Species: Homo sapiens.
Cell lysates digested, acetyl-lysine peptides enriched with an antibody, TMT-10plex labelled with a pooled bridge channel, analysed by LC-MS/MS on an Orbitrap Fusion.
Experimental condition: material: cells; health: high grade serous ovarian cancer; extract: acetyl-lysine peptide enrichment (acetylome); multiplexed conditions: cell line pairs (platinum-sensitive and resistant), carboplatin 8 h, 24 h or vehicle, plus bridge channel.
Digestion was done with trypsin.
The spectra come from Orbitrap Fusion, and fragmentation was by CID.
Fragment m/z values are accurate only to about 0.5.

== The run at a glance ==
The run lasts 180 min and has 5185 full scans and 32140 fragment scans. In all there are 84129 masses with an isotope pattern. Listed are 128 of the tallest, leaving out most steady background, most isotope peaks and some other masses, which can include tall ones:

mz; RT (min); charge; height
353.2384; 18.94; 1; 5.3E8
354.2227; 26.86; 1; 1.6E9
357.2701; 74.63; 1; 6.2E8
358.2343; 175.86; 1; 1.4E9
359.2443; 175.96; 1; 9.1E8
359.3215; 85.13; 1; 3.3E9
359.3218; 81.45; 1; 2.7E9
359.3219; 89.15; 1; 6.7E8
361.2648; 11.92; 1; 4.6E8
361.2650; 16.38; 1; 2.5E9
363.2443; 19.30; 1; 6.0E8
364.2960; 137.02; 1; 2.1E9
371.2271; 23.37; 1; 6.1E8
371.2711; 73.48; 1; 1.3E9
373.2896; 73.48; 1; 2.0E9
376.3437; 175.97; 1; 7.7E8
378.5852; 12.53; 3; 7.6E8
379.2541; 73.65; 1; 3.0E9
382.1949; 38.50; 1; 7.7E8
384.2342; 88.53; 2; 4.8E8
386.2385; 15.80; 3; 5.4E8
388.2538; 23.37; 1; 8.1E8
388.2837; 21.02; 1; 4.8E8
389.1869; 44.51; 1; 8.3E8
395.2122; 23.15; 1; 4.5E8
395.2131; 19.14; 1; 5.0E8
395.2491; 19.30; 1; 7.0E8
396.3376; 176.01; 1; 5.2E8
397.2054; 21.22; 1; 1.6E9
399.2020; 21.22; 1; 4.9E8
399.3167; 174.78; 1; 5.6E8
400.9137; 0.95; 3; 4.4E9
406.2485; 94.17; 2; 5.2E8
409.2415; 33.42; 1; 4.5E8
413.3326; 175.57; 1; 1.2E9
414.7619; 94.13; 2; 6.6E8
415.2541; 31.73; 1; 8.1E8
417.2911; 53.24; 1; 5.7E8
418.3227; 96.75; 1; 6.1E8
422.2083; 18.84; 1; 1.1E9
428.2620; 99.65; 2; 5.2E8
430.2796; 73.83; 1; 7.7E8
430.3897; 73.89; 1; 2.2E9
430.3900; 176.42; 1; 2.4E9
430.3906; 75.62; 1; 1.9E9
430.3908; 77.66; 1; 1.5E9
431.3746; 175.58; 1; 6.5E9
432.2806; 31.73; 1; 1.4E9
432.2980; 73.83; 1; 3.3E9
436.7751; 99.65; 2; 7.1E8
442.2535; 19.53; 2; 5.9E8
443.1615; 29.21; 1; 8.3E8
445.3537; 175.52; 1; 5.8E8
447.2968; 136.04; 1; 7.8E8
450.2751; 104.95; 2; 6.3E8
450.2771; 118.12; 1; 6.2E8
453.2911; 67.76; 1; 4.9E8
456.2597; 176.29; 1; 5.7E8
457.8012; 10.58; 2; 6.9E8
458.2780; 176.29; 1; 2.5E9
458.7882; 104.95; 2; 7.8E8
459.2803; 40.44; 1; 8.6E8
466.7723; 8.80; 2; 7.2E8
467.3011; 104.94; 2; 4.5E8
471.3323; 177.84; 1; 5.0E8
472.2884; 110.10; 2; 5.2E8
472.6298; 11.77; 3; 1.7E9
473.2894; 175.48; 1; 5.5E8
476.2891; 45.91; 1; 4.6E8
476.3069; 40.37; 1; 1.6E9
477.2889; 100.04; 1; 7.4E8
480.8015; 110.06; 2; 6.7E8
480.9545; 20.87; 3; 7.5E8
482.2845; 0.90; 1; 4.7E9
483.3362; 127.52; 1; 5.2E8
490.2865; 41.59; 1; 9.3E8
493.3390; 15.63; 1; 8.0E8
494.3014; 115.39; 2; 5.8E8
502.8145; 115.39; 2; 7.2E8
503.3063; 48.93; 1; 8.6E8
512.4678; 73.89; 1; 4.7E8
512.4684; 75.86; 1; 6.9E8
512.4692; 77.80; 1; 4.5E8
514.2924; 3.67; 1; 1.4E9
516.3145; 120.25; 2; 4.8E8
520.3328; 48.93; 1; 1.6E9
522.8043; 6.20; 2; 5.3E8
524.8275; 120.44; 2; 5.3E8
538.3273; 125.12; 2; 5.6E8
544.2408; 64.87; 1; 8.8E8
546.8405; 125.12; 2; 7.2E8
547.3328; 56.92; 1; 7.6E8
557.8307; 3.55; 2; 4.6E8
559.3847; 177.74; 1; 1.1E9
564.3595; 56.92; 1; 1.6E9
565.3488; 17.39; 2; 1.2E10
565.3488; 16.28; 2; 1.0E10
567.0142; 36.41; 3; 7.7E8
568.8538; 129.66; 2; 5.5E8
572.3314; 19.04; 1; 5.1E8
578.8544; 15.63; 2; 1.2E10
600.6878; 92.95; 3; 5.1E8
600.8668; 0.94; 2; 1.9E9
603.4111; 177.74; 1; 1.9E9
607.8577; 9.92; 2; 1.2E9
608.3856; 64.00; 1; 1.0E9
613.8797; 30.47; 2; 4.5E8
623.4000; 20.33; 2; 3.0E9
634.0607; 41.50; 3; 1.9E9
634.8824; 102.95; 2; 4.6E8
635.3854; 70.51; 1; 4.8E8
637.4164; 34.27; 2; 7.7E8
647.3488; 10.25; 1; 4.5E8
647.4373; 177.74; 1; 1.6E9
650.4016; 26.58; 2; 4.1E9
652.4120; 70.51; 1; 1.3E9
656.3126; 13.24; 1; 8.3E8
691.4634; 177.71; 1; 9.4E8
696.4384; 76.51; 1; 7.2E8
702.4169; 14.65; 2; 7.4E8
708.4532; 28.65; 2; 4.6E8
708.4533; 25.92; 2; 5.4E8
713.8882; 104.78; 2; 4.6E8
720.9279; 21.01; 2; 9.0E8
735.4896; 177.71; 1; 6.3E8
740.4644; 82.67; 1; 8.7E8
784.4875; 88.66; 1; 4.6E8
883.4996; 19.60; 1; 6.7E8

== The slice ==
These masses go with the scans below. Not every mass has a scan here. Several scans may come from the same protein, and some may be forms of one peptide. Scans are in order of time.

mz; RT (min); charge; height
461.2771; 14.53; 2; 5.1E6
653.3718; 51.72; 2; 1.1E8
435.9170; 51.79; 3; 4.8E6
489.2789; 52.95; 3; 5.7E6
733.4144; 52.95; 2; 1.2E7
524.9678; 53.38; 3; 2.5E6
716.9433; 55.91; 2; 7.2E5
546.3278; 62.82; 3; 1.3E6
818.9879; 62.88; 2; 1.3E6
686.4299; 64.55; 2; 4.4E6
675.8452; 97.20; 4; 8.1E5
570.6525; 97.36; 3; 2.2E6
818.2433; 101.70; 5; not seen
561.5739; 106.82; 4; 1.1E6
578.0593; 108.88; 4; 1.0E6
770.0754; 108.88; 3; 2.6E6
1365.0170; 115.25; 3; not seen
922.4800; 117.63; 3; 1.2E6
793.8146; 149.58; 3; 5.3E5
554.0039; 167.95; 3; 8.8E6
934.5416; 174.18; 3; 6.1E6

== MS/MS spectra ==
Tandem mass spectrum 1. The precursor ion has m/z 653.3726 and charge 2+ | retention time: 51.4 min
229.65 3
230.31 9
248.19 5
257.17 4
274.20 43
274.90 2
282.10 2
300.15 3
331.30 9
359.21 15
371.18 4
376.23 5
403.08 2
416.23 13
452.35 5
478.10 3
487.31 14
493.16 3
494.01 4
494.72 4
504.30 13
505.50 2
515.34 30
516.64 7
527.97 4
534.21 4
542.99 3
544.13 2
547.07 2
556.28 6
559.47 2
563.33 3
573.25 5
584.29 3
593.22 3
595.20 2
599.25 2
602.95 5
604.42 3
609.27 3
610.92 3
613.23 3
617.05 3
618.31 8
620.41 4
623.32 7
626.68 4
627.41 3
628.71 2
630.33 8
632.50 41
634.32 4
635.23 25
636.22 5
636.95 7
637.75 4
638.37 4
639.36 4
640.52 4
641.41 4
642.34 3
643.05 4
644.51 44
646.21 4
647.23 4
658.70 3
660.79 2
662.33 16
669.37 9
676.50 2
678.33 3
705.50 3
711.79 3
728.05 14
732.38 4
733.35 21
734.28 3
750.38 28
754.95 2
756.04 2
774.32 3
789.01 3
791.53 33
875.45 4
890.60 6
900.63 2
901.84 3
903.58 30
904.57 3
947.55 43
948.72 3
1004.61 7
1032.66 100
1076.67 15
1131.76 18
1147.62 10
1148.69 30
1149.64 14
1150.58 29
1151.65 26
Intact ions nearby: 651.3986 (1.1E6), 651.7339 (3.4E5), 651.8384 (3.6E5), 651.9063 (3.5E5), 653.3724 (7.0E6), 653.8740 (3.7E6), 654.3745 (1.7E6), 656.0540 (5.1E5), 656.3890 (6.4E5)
Explained peaks: [(257.17, "y2-NH3"), (274.20, "y2"), (331.30, "a1"), (359.21, "b1"), (416.23, "b2"), (487.31, "a3"), (515.34, "b3"), (627.41, "y5-NH3"), (662.33, "b4"), (733.35, "b5"), (734.28, "b5+i"), (791.53, "y6"), (890.60, "y7"), (903.58, "b6"), (904.57, "b6+i"), (947.55, "y8"), (948.72, "y8+i"), (1032.66, "b7"), (1131.76, "b8")]
First choice: (tmt)-EGVFAK(ac)EVR
Confidence: 99%

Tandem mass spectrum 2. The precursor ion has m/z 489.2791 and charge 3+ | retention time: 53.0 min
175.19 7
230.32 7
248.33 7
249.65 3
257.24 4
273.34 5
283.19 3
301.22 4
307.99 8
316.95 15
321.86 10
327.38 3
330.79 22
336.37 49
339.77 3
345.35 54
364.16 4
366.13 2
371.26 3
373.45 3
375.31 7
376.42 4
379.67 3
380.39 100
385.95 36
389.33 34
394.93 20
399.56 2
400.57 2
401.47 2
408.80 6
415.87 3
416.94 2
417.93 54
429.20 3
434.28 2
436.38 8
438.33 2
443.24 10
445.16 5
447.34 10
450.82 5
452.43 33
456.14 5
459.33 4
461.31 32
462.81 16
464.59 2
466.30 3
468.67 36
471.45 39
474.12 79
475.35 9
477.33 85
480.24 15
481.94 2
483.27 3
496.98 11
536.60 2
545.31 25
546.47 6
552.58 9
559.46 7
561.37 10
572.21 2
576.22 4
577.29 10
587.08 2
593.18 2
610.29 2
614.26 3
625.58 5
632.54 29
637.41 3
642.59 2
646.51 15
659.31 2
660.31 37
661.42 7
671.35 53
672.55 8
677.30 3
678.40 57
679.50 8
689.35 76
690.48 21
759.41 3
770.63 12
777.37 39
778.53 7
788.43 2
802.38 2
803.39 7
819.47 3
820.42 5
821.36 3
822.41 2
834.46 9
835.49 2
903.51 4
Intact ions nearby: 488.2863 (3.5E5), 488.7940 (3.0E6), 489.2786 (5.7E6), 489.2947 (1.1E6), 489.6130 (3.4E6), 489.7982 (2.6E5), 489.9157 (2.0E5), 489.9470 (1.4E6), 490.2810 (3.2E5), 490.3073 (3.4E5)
Explained peaks: [(175.19, "y1"), (301.22, "a1"), (316.95, "y5^2"), (345.35, "y2 or y6^2"), (389.33, "b5^2"), (394.93, "y7^2"), (417.93, "b6^2"), (436.38, "y8-H2O^2"), (452.43, "b7-H2O^2"), (461.31, "b7^2"), (474.12, "y3"), (496.98, "b8^2"), (545.31, "y4"), (546.47, "y4+i"), (552.58, "b9-H2O^2"), (561.37, "b9^2"), (577.29, "b3"), (632.54, "y5"), (646.51, "b10^2"), (678.40, "b4"), (679.50, "b4+i"), (689.35, "y6"), (690.48, "y6+i"), (777.37, "b5"), (778.53, "b5+i"), (788.43, "y7"), (834.46, "b6"), (835.49, "b6+i")]
First choice: (tmt)-VFTTVGSAEK(ac)R
Confidence: 99%

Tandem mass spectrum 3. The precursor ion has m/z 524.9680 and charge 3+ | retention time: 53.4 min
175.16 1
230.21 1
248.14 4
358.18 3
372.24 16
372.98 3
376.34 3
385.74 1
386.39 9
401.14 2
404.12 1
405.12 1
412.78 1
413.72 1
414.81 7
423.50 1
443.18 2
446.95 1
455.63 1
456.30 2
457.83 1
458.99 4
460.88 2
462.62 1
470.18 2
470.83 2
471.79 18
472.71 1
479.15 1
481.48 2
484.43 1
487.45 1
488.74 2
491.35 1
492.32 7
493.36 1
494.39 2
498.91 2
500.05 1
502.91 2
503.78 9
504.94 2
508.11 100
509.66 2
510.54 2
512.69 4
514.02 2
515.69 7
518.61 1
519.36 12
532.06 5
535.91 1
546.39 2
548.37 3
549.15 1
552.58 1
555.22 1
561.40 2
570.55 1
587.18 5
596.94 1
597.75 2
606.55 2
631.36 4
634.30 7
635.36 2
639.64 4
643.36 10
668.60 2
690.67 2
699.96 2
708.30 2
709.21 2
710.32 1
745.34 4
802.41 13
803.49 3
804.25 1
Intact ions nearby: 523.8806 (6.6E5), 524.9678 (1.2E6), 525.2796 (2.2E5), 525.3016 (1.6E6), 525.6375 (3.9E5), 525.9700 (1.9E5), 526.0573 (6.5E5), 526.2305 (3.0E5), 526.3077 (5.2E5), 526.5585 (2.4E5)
Explained peaks: [(386.39, "b4^2"), (401.14, "y3"), (414.81, "b5^2"), (470.18, "y8^2"), (471.79, "b6^2"), (631.36, "y5"), (634.30, "b3"), (635.36, "b3+i"), (643.36, "b9^2"), (699.96, "b10^2"), (745.34, "y6"), (802.41, "y7"), (803.49, "y7+i")]
First choice: (tmt)-AK(ac)YHGNVMLLR
Confidence: 99%

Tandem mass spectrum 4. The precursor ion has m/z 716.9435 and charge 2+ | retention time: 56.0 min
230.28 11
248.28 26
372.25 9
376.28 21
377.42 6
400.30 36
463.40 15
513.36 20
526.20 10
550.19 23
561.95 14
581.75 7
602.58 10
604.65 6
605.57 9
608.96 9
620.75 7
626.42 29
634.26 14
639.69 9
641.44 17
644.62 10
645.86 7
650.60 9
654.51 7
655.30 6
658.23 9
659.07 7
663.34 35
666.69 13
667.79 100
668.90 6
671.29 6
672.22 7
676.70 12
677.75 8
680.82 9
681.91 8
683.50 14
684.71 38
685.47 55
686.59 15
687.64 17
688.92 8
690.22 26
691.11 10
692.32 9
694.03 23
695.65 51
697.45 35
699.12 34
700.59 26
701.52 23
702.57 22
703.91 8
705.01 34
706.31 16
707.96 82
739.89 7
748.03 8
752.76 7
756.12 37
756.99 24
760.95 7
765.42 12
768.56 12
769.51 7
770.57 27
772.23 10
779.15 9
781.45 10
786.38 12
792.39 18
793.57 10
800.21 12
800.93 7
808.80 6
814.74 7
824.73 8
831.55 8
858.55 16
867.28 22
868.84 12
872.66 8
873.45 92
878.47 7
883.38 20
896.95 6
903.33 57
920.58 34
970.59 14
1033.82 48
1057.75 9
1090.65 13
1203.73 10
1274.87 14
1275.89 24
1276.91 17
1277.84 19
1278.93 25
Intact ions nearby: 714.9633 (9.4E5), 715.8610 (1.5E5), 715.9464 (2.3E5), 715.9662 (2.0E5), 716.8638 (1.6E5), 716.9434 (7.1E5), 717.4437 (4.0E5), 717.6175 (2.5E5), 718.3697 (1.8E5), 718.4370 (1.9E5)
Explained peaks: [(372.25, "a1"), (376.28, "y1"), (377.42, "y1+i"), (400.30, "b1"), (463.40, "y2"), (513.36, "b2"), (550.19, "y3"), (641.44, "b3"), (663.34, "y4"), (707.96, "precursor-H2O^2"), (770.57, "b4"), (792.39, "y5"), (793.57, "y5+i"), (920.58, "y6"), (970.59, "b6"), (1033.82, "y7"), (1057.75, "b7")]
First choice: (tmt)-K(ac)LQELSSK(tmt)
Confidence: 99%

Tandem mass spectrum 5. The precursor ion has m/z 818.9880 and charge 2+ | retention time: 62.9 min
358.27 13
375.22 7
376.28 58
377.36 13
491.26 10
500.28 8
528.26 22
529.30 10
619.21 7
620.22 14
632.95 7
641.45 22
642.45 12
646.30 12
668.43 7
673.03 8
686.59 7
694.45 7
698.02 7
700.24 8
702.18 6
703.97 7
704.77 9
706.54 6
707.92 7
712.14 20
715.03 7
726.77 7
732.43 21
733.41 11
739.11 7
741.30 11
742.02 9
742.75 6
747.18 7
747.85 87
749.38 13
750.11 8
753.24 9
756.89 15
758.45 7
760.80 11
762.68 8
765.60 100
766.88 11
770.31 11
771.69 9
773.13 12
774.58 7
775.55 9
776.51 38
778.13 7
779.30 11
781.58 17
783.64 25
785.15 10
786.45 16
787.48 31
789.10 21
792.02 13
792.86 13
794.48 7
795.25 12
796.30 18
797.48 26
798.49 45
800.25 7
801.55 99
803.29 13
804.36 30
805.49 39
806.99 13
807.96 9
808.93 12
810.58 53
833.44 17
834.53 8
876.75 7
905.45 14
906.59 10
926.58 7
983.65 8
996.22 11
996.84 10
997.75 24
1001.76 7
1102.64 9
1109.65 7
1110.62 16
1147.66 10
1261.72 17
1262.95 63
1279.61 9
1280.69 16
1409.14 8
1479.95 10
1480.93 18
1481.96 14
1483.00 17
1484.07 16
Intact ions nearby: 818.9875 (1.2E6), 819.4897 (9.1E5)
Explained peaks: [(358.27, "b1 or y1-H2O"), (376.28, "y1"), (377.36, "y1+i"), (491.26, "y2"), (500.28, "a2"), (528.26, "b2"), (529.30, "b2+i"), (619.21, "y3"), (641.45, "b3"), (642.45, "b3+i"), (732.43, "y4"), (733.41, "y4+i"), (776.51, "a4"), (786.45, "b4-H2O"), (787.48, "b4-NH3"), (804.36, "b4"), (833.44, "y5"), (834.53, "y5+i"), (905.45, "b5"), (906.59, "b5+i"), (1109.65, "y7"), (1261.72, "b8"), (1279.61, "y8")]
First choice: (tmt)-QK(ac)LYTLQDK(tmt)
Confidence: 99%

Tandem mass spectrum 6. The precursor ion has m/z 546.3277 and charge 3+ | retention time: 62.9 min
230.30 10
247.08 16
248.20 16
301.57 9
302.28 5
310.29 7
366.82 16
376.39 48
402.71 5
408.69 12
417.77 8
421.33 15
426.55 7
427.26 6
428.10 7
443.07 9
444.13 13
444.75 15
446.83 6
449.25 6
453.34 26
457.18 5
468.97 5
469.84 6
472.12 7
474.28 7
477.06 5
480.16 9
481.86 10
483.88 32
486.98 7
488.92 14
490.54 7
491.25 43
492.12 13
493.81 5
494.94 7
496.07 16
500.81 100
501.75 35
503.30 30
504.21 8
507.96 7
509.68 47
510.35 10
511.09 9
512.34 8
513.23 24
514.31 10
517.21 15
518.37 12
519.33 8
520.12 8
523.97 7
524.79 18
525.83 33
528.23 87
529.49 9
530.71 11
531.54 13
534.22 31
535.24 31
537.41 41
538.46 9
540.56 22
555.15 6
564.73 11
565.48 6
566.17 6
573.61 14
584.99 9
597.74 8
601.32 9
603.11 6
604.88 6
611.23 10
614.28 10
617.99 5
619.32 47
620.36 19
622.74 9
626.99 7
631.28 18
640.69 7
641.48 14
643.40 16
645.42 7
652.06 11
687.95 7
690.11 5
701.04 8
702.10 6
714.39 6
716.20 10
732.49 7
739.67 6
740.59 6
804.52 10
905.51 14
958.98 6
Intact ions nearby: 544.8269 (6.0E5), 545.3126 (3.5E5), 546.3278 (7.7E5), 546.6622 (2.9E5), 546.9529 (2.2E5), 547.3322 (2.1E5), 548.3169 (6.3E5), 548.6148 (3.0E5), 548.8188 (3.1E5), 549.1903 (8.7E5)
Same neutral mass as scan 5, at another charge and at about the same time. Shared peaks include scan 5's b2, b3, b4, b5, y1, y2, y3 and y4.
Explained peaks: [(366.82, "y4^2"), (376.39, "y1"), (402.71, "b4^2"), (453.34, "b5^2"), (474.28, "y2-NH3"), (491.25, "y2"), (492.12, "y2+i"), (500.81, "b6-H2O^2"), (509.68, "b6^2"), (528.23, "b2"), (540.56, "precursor-H2O^3"), (601.32, "y3-H2O"), (619.32, "y3"), (620.36, "y3+i"), (641.48, "b3"), (732.49, "y4"), (804.52, "b4"), (905.51, "b5")]
First choice: (tmt)-QK(ac)LYTLQDK(tmt)
Confidence: 99%

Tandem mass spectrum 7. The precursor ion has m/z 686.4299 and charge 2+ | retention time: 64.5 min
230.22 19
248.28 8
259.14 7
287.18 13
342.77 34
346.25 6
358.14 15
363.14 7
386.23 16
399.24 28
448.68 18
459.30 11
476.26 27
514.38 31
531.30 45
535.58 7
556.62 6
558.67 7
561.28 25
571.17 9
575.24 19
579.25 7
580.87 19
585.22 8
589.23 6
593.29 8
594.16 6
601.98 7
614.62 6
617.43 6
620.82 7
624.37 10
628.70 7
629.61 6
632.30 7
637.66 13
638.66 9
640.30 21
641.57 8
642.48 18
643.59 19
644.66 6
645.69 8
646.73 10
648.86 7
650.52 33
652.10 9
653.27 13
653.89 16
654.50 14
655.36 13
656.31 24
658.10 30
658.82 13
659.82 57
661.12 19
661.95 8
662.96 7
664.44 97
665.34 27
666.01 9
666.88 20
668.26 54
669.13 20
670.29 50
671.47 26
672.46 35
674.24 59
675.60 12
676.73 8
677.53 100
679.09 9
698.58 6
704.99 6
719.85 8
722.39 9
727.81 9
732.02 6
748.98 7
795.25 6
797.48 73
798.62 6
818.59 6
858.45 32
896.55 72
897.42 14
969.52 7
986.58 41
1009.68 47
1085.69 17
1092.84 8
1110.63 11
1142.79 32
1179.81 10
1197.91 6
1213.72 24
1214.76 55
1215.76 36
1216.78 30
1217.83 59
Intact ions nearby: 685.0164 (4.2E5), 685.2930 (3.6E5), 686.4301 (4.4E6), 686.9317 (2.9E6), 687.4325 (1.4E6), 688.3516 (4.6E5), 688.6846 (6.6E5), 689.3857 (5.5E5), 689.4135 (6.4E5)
Explained peaks: [(259.14, "a1"), (287.18, "b1"), (346.25, "y3-NH3"), (363.14, "y3"), (386.23, "b2"), (399.24, "b5^2"), (476.26, "y4"), (514.38, "b3"), (575.24, "y5"), (656.31, "a4"), (677.53, "precursor-H2O^2"), (797.48, "b5"), (798.62, "b5+i"), (858.45, "y7"), (896.55, "b6"), (897.42, "b6+i"), (969.52, "y8-NH3"), (986.58, "y8"), (1009.68, "b7"), (1085.69, "y9"), (1110.63, "b8")]
First choice: (tmt)-GVQK(ac)LVLTSR
Confidence: 99%

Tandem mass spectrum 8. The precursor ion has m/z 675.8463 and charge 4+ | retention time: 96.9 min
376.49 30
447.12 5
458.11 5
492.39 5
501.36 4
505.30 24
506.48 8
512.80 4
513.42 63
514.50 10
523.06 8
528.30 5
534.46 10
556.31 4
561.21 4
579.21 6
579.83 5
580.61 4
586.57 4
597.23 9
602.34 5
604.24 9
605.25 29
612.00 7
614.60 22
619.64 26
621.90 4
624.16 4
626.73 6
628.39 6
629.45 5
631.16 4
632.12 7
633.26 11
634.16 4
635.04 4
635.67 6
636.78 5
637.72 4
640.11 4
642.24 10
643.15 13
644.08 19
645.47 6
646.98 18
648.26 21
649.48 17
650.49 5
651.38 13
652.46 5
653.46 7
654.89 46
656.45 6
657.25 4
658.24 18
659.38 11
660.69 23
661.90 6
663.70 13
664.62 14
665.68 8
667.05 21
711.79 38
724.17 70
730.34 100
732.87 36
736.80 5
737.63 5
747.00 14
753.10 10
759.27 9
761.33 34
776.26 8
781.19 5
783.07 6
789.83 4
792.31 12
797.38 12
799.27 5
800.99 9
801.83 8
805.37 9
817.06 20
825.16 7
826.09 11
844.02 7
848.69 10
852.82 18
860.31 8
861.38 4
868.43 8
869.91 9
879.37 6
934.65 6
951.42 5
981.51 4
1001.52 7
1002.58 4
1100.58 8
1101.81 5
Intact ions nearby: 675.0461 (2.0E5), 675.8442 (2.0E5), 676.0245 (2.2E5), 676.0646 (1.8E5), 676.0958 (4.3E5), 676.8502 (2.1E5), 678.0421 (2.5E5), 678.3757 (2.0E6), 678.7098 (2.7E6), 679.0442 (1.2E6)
Explained peaks: [(492.39, "b2"), (513.42, "y4"), (514.50, "y4+i"), (614.60, "b14^3"), (619.64, "b9^2"), (628.39, "y5"), (648.26, "b15^3"), (730.34, "b17^3"), (732.87, "y12^2"), (753.10, "b11^2"), (759.27, "y6"), (797.38, "b5"), (800.99, "y13^2"), (805.37, "b19^3"), (817.06, "b12^2"), (852.82, "b13^2"), (1001.52, "b7"), (1002.58, "b7+i"), (1100.58, "b8")]
First choice: (tmt)-FDASFFGVHPK(ac)QAHTMDPQLR
Confidence: 70%

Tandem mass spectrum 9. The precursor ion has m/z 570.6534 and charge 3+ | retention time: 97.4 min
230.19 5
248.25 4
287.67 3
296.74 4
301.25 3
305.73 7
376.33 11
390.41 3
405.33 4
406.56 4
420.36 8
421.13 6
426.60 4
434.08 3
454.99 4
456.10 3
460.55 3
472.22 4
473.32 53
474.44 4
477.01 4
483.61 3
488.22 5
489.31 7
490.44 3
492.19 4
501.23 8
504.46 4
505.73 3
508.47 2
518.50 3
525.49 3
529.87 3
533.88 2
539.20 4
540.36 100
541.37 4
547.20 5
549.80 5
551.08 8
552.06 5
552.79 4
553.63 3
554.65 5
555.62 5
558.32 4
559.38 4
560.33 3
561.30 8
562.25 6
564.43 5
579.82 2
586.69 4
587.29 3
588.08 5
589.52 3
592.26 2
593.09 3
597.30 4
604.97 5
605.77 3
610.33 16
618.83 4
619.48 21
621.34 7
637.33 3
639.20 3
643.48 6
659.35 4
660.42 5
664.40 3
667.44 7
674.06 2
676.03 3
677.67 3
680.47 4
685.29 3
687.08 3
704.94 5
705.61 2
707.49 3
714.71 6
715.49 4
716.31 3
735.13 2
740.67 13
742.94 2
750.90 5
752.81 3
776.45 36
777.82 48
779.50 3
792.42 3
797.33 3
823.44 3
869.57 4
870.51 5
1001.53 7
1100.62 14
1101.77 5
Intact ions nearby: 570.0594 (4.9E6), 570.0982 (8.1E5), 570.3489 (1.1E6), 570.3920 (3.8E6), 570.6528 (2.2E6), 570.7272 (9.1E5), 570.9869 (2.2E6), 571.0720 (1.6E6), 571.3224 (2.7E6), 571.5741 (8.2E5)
Explained peaks: [(376.33, "y1"), (473.32, "y2"), (474.44, "y2+i"), (501.23, "b7^2"), (610.33, "y3 or y9^2"), (619.48, "b9^2"), (1001.53, "b7"), (1100.62, "b8"), (1101.77, "b8+i")]
First choice: (tmt)-FDASFFGVHPK(tmt)
Confidence: 95%

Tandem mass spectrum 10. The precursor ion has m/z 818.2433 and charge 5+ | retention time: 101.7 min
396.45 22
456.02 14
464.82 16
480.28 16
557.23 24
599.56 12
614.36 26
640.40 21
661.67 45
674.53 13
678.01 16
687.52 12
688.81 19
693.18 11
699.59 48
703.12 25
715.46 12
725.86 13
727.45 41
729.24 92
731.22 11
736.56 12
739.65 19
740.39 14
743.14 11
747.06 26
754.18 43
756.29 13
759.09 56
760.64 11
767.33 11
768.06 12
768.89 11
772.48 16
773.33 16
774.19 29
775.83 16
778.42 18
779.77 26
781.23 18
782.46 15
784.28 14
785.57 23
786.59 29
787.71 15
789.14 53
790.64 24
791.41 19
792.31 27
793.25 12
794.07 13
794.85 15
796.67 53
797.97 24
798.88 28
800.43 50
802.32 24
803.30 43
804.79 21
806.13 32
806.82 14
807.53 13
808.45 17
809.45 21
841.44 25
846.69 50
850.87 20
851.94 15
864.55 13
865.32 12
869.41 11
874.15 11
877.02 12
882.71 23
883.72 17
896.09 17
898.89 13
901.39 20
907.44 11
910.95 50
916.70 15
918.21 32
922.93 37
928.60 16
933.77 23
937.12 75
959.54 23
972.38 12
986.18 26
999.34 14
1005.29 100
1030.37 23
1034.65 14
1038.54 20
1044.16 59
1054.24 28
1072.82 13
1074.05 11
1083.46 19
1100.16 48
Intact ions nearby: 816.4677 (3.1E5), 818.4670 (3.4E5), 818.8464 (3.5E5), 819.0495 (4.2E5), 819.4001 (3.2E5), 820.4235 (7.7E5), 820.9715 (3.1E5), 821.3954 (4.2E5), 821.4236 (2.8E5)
Explained peaks: [(557.23, "b4 or y5"), (614.36, "b5"), (661.67, "y13^2"), (727.45, "b6"), (841.44, "b7"), (846.69, "b23^3"), (918.21, "y26^3"), (922.93, "b25^3"), (928.60, "b8"), (937.12, "y27^3"), (959.54, "y9"), (1072.82, "y20^2")]
First choice: (tmt)-GGNVGINSFGFGGSNVHIILRPNTQPPPAPAPHATLPR
Confidence: 99%

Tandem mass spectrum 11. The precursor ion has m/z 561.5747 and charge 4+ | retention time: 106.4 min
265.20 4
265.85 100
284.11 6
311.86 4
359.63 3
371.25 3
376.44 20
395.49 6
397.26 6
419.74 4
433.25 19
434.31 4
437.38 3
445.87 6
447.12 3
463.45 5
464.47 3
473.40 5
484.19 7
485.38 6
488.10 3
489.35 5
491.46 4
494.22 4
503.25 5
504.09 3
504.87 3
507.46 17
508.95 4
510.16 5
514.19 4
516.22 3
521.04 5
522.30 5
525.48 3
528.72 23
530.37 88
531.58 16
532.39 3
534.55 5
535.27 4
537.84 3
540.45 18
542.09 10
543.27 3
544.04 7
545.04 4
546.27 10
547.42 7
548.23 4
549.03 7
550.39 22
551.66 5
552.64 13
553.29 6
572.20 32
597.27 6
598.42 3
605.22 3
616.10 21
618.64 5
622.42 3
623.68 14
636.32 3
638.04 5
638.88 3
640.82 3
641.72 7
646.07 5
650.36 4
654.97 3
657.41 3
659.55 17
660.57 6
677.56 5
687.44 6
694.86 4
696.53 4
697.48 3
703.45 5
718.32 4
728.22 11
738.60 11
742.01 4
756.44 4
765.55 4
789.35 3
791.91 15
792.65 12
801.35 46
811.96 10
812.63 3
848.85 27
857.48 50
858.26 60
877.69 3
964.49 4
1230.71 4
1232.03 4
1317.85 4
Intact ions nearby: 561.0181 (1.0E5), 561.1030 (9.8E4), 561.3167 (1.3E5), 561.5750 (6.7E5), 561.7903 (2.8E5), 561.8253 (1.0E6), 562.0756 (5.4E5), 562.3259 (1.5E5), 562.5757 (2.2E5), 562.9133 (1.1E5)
Explained peaks: [(265.85, "y3^2"), (376.44, "y1"), (433.25, "y2"), (434.31, "y2+i"), (507.46, "y8^2"), (530.37, "y3"), (550.39, "b8-H2O^2"), (605.22, "b3"), (616.10, "b9^2"), (659.55, "b10^2"), (677.56, "y11^2"), (718.32, "b4"), (728.22, "y12^2"), (789.35, "b5"), (791.91, "b13-H2O^2"), (801.35, "b13^2"), (848.85, "b14-H2O^2 or b14-NH3^2"), (857.48, "b14^2"), (1230.71, "b9"), (1317.85, "b10")]
First choice: (tmt)-DIM(ox)LATGK(ac)LSPDAIPGK(tmt)
Confidence: 99%

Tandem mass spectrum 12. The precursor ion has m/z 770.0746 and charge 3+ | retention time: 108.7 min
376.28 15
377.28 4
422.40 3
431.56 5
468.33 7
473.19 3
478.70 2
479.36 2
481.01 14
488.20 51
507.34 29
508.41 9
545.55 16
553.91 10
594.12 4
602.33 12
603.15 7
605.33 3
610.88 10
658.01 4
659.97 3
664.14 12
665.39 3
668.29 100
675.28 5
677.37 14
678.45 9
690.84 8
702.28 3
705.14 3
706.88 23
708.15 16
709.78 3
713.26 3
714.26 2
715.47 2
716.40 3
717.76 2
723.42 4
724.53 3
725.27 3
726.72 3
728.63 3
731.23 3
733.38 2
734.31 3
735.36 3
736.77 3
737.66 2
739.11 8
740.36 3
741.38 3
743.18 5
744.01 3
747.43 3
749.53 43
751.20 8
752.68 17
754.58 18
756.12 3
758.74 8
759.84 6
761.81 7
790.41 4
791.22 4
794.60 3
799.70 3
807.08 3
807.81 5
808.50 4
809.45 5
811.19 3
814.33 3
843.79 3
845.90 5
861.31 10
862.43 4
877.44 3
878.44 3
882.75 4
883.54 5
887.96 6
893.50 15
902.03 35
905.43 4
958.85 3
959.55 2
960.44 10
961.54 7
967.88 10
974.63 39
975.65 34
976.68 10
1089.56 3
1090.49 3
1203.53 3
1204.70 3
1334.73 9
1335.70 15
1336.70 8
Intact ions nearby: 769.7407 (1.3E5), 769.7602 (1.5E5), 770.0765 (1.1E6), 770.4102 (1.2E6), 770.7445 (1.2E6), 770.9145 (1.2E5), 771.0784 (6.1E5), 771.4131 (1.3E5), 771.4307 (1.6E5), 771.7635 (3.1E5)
Explained peaks: [(376.28, "y1"), (377.28, "y1+i"), (488.20, "y6^2"), (507.34, "y2"), (508.41, "y2+i"), (545.55, "b8^2"), (602.33, "b9^2"), (668.29, "b10^2"), (677.37, "y3"), (861.31, "b6"), (862.43, "b6+i"), (877.44, "y5"), (960.44, "b7"), (961.54, "b7+i"), (974.63, "y6"), (1089.56, "b8"), (1203.53, "b9"), (1334.73, "b10")]
First choice: (tmt)-AC(cam)LDTAVENMPSLK(ac)MK(tmt)
Confidence: 99%

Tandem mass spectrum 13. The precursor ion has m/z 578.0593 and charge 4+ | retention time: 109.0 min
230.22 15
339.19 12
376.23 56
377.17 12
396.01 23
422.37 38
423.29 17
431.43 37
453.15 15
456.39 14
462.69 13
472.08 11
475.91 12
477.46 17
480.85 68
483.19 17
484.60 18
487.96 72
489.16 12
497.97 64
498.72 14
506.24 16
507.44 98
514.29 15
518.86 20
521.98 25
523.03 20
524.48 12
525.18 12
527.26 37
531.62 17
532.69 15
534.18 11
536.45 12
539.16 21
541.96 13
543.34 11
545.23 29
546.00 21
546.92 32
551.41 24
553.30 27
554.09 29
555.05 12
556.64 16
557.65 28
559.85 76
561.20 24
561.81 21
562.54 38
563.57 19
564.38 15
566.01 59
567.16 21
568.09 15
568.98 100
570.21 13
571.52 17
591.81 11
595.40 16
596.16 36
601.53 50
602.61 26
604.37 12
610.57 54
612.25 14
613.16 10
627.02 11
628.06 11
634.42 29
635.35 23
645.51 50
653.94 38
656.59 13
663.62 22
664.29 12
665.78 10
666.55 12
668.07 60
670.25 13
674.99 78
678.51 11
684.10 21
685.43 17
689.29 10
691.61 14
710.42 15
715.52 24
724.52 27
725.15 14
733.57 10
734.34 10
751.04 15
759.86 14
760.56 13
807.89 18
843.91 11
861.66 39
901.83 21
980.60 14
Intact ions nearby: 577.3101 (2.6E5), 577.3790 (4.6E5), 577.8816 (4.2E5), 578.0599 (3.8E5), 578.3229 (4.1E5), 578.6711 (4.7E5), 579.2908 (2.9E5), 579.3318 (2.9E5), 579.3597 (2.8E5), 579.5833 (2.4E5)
Explained peaks: [(376.23, "y1"), (377.17, "y1+i"), (487.96, "y6^2"), (507.44, "y2"), (610.57, "y8^2"), (668.07, "b10^2"), (674.99, "y9^2"), (724.52, "y10^2"), (861.66, "b6"), (901.83, "b14^2")]
First choice: (tmt)-AC(cam)LDTAVENMPSLK(ac)MK(tmt) with an M+1 precursor
Confidence: 99%

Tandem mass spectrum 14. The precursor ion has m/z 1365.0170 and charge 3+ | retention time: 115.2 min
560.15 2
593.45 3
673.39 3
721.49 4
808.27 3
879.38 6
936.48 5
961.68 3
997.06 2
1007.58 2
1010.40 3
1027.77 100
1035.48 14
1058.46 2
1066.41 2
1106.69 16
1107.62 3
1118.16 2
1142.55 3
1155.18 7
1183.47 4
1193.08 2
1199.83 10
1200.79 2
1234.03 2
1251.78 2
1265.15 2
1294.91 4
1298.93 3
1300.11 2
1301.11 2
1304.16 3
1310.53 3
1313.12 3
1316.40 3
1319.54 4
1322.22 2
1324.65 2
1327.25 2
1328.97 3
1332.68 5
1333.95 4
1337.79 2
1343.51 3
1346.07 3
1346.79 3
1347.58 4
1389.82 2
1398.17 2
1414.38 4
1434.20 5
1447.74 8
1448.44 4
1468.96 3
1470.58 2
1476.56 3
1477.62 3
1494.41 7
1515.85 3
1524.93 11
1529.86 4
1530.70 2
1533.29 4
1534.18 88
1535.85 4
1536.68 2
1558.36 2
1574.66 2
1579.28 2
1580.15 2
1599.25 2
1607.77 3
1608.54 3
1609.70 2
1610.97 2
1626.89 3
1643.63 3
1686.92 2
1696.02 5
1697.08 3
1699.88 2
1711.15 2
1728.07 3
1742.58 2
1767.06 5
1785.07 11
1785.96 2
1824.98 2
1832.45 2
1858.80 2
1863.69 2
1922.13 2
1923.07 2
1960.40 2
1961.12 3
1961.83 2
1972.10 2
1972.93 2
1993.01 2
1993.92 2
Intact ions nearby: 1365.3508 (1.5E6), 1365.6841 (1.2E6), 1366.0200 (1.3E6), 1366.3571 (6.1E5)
Explained peaks: [(593.45, "b3"), (673.39, "y6"), (721.49, "b4"), (936.48, "b7"), (961.68, "y18^2"), (1027.77, "y9"), (1035.48, "b8"), (1106.69, "b9"), (1107.62, "b9+i"), (1118.16, "y21^2"), (1142.55, "y10"), (1155.18, "b19^2"), (1199.83, "y22^2 or y11"), (1298.93, "y12"), (1300.11, "y12+i"), (1332.68, "b11"), (1468.96, "y13"), (1476.56, "b26^2"), (1494.41, "y27^2"), (1524.93, "b27-H2O^2"), (1529.86, "y28^2"), (1534.18, "b27^2"), (1626.89, "y15"), (1643.63, "y31^2"), (1686.92, "y32^2"), (1696.02, "b14"), (1697.08, "b14+i"), (1728.07, "y16"), (1767.06, "y17-H2O"), (1785.07, "y17"), (1785.96, "y17+i"), (1832.45, "y34^2"), (1922.13, "y18"), (1923.07, "y18+i"), (1972.10, "b16"), (1972.93, "b16+i"), (1993.01, "y19"), (1993.92, "y19+i")]
First choice: (tmt)-SLYQSAGVAPESFEYIEAHGTGTK(ac)VGDPQELNGITR
Confidence: 99%

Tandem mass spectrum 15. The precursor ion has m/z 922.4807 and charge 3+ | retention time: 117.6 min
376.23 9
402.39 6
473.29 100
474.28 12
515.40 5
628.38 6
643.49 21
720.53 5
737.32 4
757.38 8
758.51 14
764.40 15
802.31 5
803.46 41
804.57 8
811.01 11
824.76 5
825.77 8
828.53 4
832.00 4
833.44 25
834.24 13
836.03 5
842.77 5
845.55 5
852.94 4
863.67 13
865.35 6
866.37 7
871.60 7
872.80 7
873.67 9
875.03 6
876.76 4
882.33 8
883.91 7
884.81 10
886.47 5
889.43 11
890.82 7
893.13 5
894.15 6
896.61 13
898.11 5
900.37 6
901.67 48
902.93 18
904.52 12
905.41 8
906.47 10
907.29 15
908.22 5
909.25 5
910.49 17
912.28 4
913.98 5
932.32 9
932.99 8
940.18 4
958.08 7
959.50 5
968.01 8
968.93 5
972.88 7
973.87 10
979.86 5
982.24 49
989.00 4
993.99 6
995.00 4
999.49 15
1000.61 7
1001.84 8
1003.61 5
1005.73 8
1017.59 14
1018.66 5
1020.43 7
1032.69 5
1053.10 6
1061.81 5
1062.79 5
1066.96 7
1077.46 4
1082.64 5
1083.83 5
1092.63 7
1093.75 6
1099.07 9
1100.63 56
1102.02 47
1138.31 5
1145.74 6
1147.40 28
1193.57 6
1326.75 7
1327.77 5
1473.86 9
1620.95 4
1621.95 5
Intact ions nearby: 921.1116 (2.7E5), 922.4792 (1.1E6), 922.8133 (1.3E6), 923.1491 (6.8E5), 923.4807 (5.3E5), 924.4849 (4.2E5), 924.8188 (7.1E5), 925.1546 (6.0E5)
Explained peaks: [(376.23, "y1"), (473.29, "y2"), (474.28, "y2+i"), (515.40, "b3"), (628.38, "b4"), (643.49, "y3"), (720.53, "y9^2"), (757.38, "b5"), (803.46, "y4"), (804.57, "y4+i"), (811.01, "b12^2"), (833.44, "y11^2"), (871.60, "b6"), (883.91, "y12^2"), (932.32, "b14^2"), (982.24, "b15^2"), (999.49, "b7"), (1017.59, "y6"), (1018.66, "y6+i"), (1082.64, "b8-H2O"), (1100.63, "b8"), (1145.74, "y7"), (1147.40, "b17^2"), (1326.75, "b10"), (1327.77, "b10+i"), (1473.86, "b11"), (1620.95, "b12"), (1621.95, "b12+i")]
First choice: (tmt)-DGLLENQTPEFFQDVC(cam)K(ac)PK(tmt)
Confidence: 99%

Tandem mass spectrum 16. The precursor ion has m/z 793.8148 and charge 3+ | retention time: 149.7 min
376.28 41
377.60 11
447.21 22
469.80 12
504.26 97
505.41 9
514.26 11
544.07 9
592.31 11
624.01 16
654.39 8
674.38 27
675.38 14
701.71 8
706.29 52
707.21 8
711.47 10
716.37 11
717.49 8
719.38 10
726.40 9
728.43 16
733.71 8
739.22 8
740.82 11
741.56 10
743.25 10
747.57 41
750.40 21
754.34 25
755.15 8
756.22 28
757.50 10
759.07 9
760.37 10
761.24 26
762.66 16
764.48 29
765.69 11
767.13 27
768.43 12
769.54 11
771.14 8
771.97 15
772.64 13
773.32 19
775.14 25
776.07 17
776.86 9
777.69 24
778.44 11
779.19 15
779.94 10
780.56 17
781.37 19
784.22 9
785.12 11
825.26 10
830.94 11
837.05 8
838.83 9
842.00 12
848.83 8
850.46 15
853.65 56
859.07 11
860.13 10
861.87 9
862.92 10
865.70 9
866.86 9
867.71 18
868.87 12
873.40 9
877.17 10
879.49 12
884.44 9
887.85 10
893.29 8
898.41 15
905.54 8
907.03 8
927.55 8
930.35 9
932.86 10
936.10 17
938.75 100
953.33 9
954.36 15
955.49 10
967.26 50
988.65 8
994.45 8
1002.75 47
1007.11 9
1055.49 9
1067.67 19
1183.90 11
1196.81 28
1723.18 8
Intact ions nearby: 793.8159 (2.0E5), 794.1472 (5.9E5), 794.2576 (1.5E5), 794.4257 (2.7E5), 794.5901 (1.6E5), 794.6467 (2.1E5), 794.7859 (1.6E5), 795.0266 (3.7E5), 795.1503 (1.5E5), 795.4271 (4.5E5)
Explained peaks: [(376.28, "y1"), (447.21, "y2"), (504.26, "y3"), (505.41, "y3+i"), (544.07, "y8^2"), (592.31, "y9^2"), (674.38, "y4"), (675.38, "y4+i"), (747.57, "b12^2"), (754.34, "b5"), (755.15, "b5+i"), (853.65, "b14^2"), (862.92, "y14^2"), (867.71, "b6"), (868.87, "b6+i"), (938.75, "b15^2 or b7"), (967.26, "b16^2"), (1002.75, "b17^2"), (1067.67, "b8"), (1183.90, "y9"), (1196.81, "b9")]
First choice: (tmt)-VVVQVLAEEPEAVLK(ac)GAK(tmt)
Confidence: 99%

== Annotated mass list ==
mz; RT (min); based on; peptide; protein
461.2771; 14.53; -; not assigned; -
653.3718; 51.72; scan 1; (tmt)-EGVFAK(ac)EVR; FASN
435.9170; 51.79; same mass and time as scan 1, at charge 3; (tmt)-EGVFAK(ac)EVR; FASN
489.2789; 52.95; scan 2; (tmt)-VFTTVGSAEK(ac)R; FASN
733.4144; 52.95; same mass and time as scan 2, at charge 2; (tmt)-VFTTVGSAEK(ac)R; FASN
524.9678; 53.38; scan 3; (tmt)-AK(ac)YHGNVMLLR; FASN
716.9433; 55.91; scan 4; (tmt)-K(ac)LQELSSK(tmt); FASN
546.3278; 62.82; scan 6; (tmt)-QK(ac)LYTLQDK(tmt); FASN
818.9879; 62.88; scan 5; (tmt)-QK(ac)LYTLQDK(tmt); FASN
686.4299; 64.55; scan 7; (tmt)-GVQK(ac)LVLTSR; FASN
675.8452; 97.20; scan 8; (tmt)-FDASFFGVHPK(ac)QAHTMDPQLR (uncertain); FASN, if the peptide is right
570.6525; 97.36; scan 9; (tmt)-FDASFFGVHPK(tmt); FASN
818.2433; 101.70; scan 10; (tmt)-GGNVGINSFGFGGSNVHIILRPNTQPPPAPAPHATLPR; FASN
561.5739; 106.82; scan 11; (tmt)-DIM(ox)LATGK(ac)LSPDAIPGK(tmt); FASN
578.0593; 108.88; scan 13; (tmt)-AC(cam)LDTAVENMPSLK(ac)MK(tmt) with an M+1 precursor; FASN
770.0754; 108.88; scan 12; (tmt)-AC(cam)LDTAVENMPSLK(ac)MK(tmt); FASN
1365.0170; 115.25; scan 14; (tmt)-SLYQSAGVAPESFEYIEAHGTGTK(ac)VGDPQELNGITR; FASN
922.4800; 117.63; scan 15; (tmt)-DGLLENQTPEFFQDVC(cam)K(ac)PK(tmt); FASN
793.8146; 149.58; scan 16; (tmt)-VVVQVLAEEPEAVLK(ac)GAK(tmt); FASN
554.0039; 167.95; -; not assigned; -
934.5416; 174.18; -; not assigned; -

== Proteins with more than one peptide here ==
- Scans 1, 2, 3, 4, 5, 6, 7, 9, 10, 11, 12, 13, 14, 15 and 16: 13 peptides of Fatty acid synthase (FASN, P49327). These scans cover residues 60-70, 275-310, 385-422, 668-676, 1064-1072, 1226-1241, 1575-1591, 1695-1705, 1852-1869, 1908-1917, 1977-1995, 2186-2193 and 2437-2447 of its 2511 residues. Scan 8 may belong here too.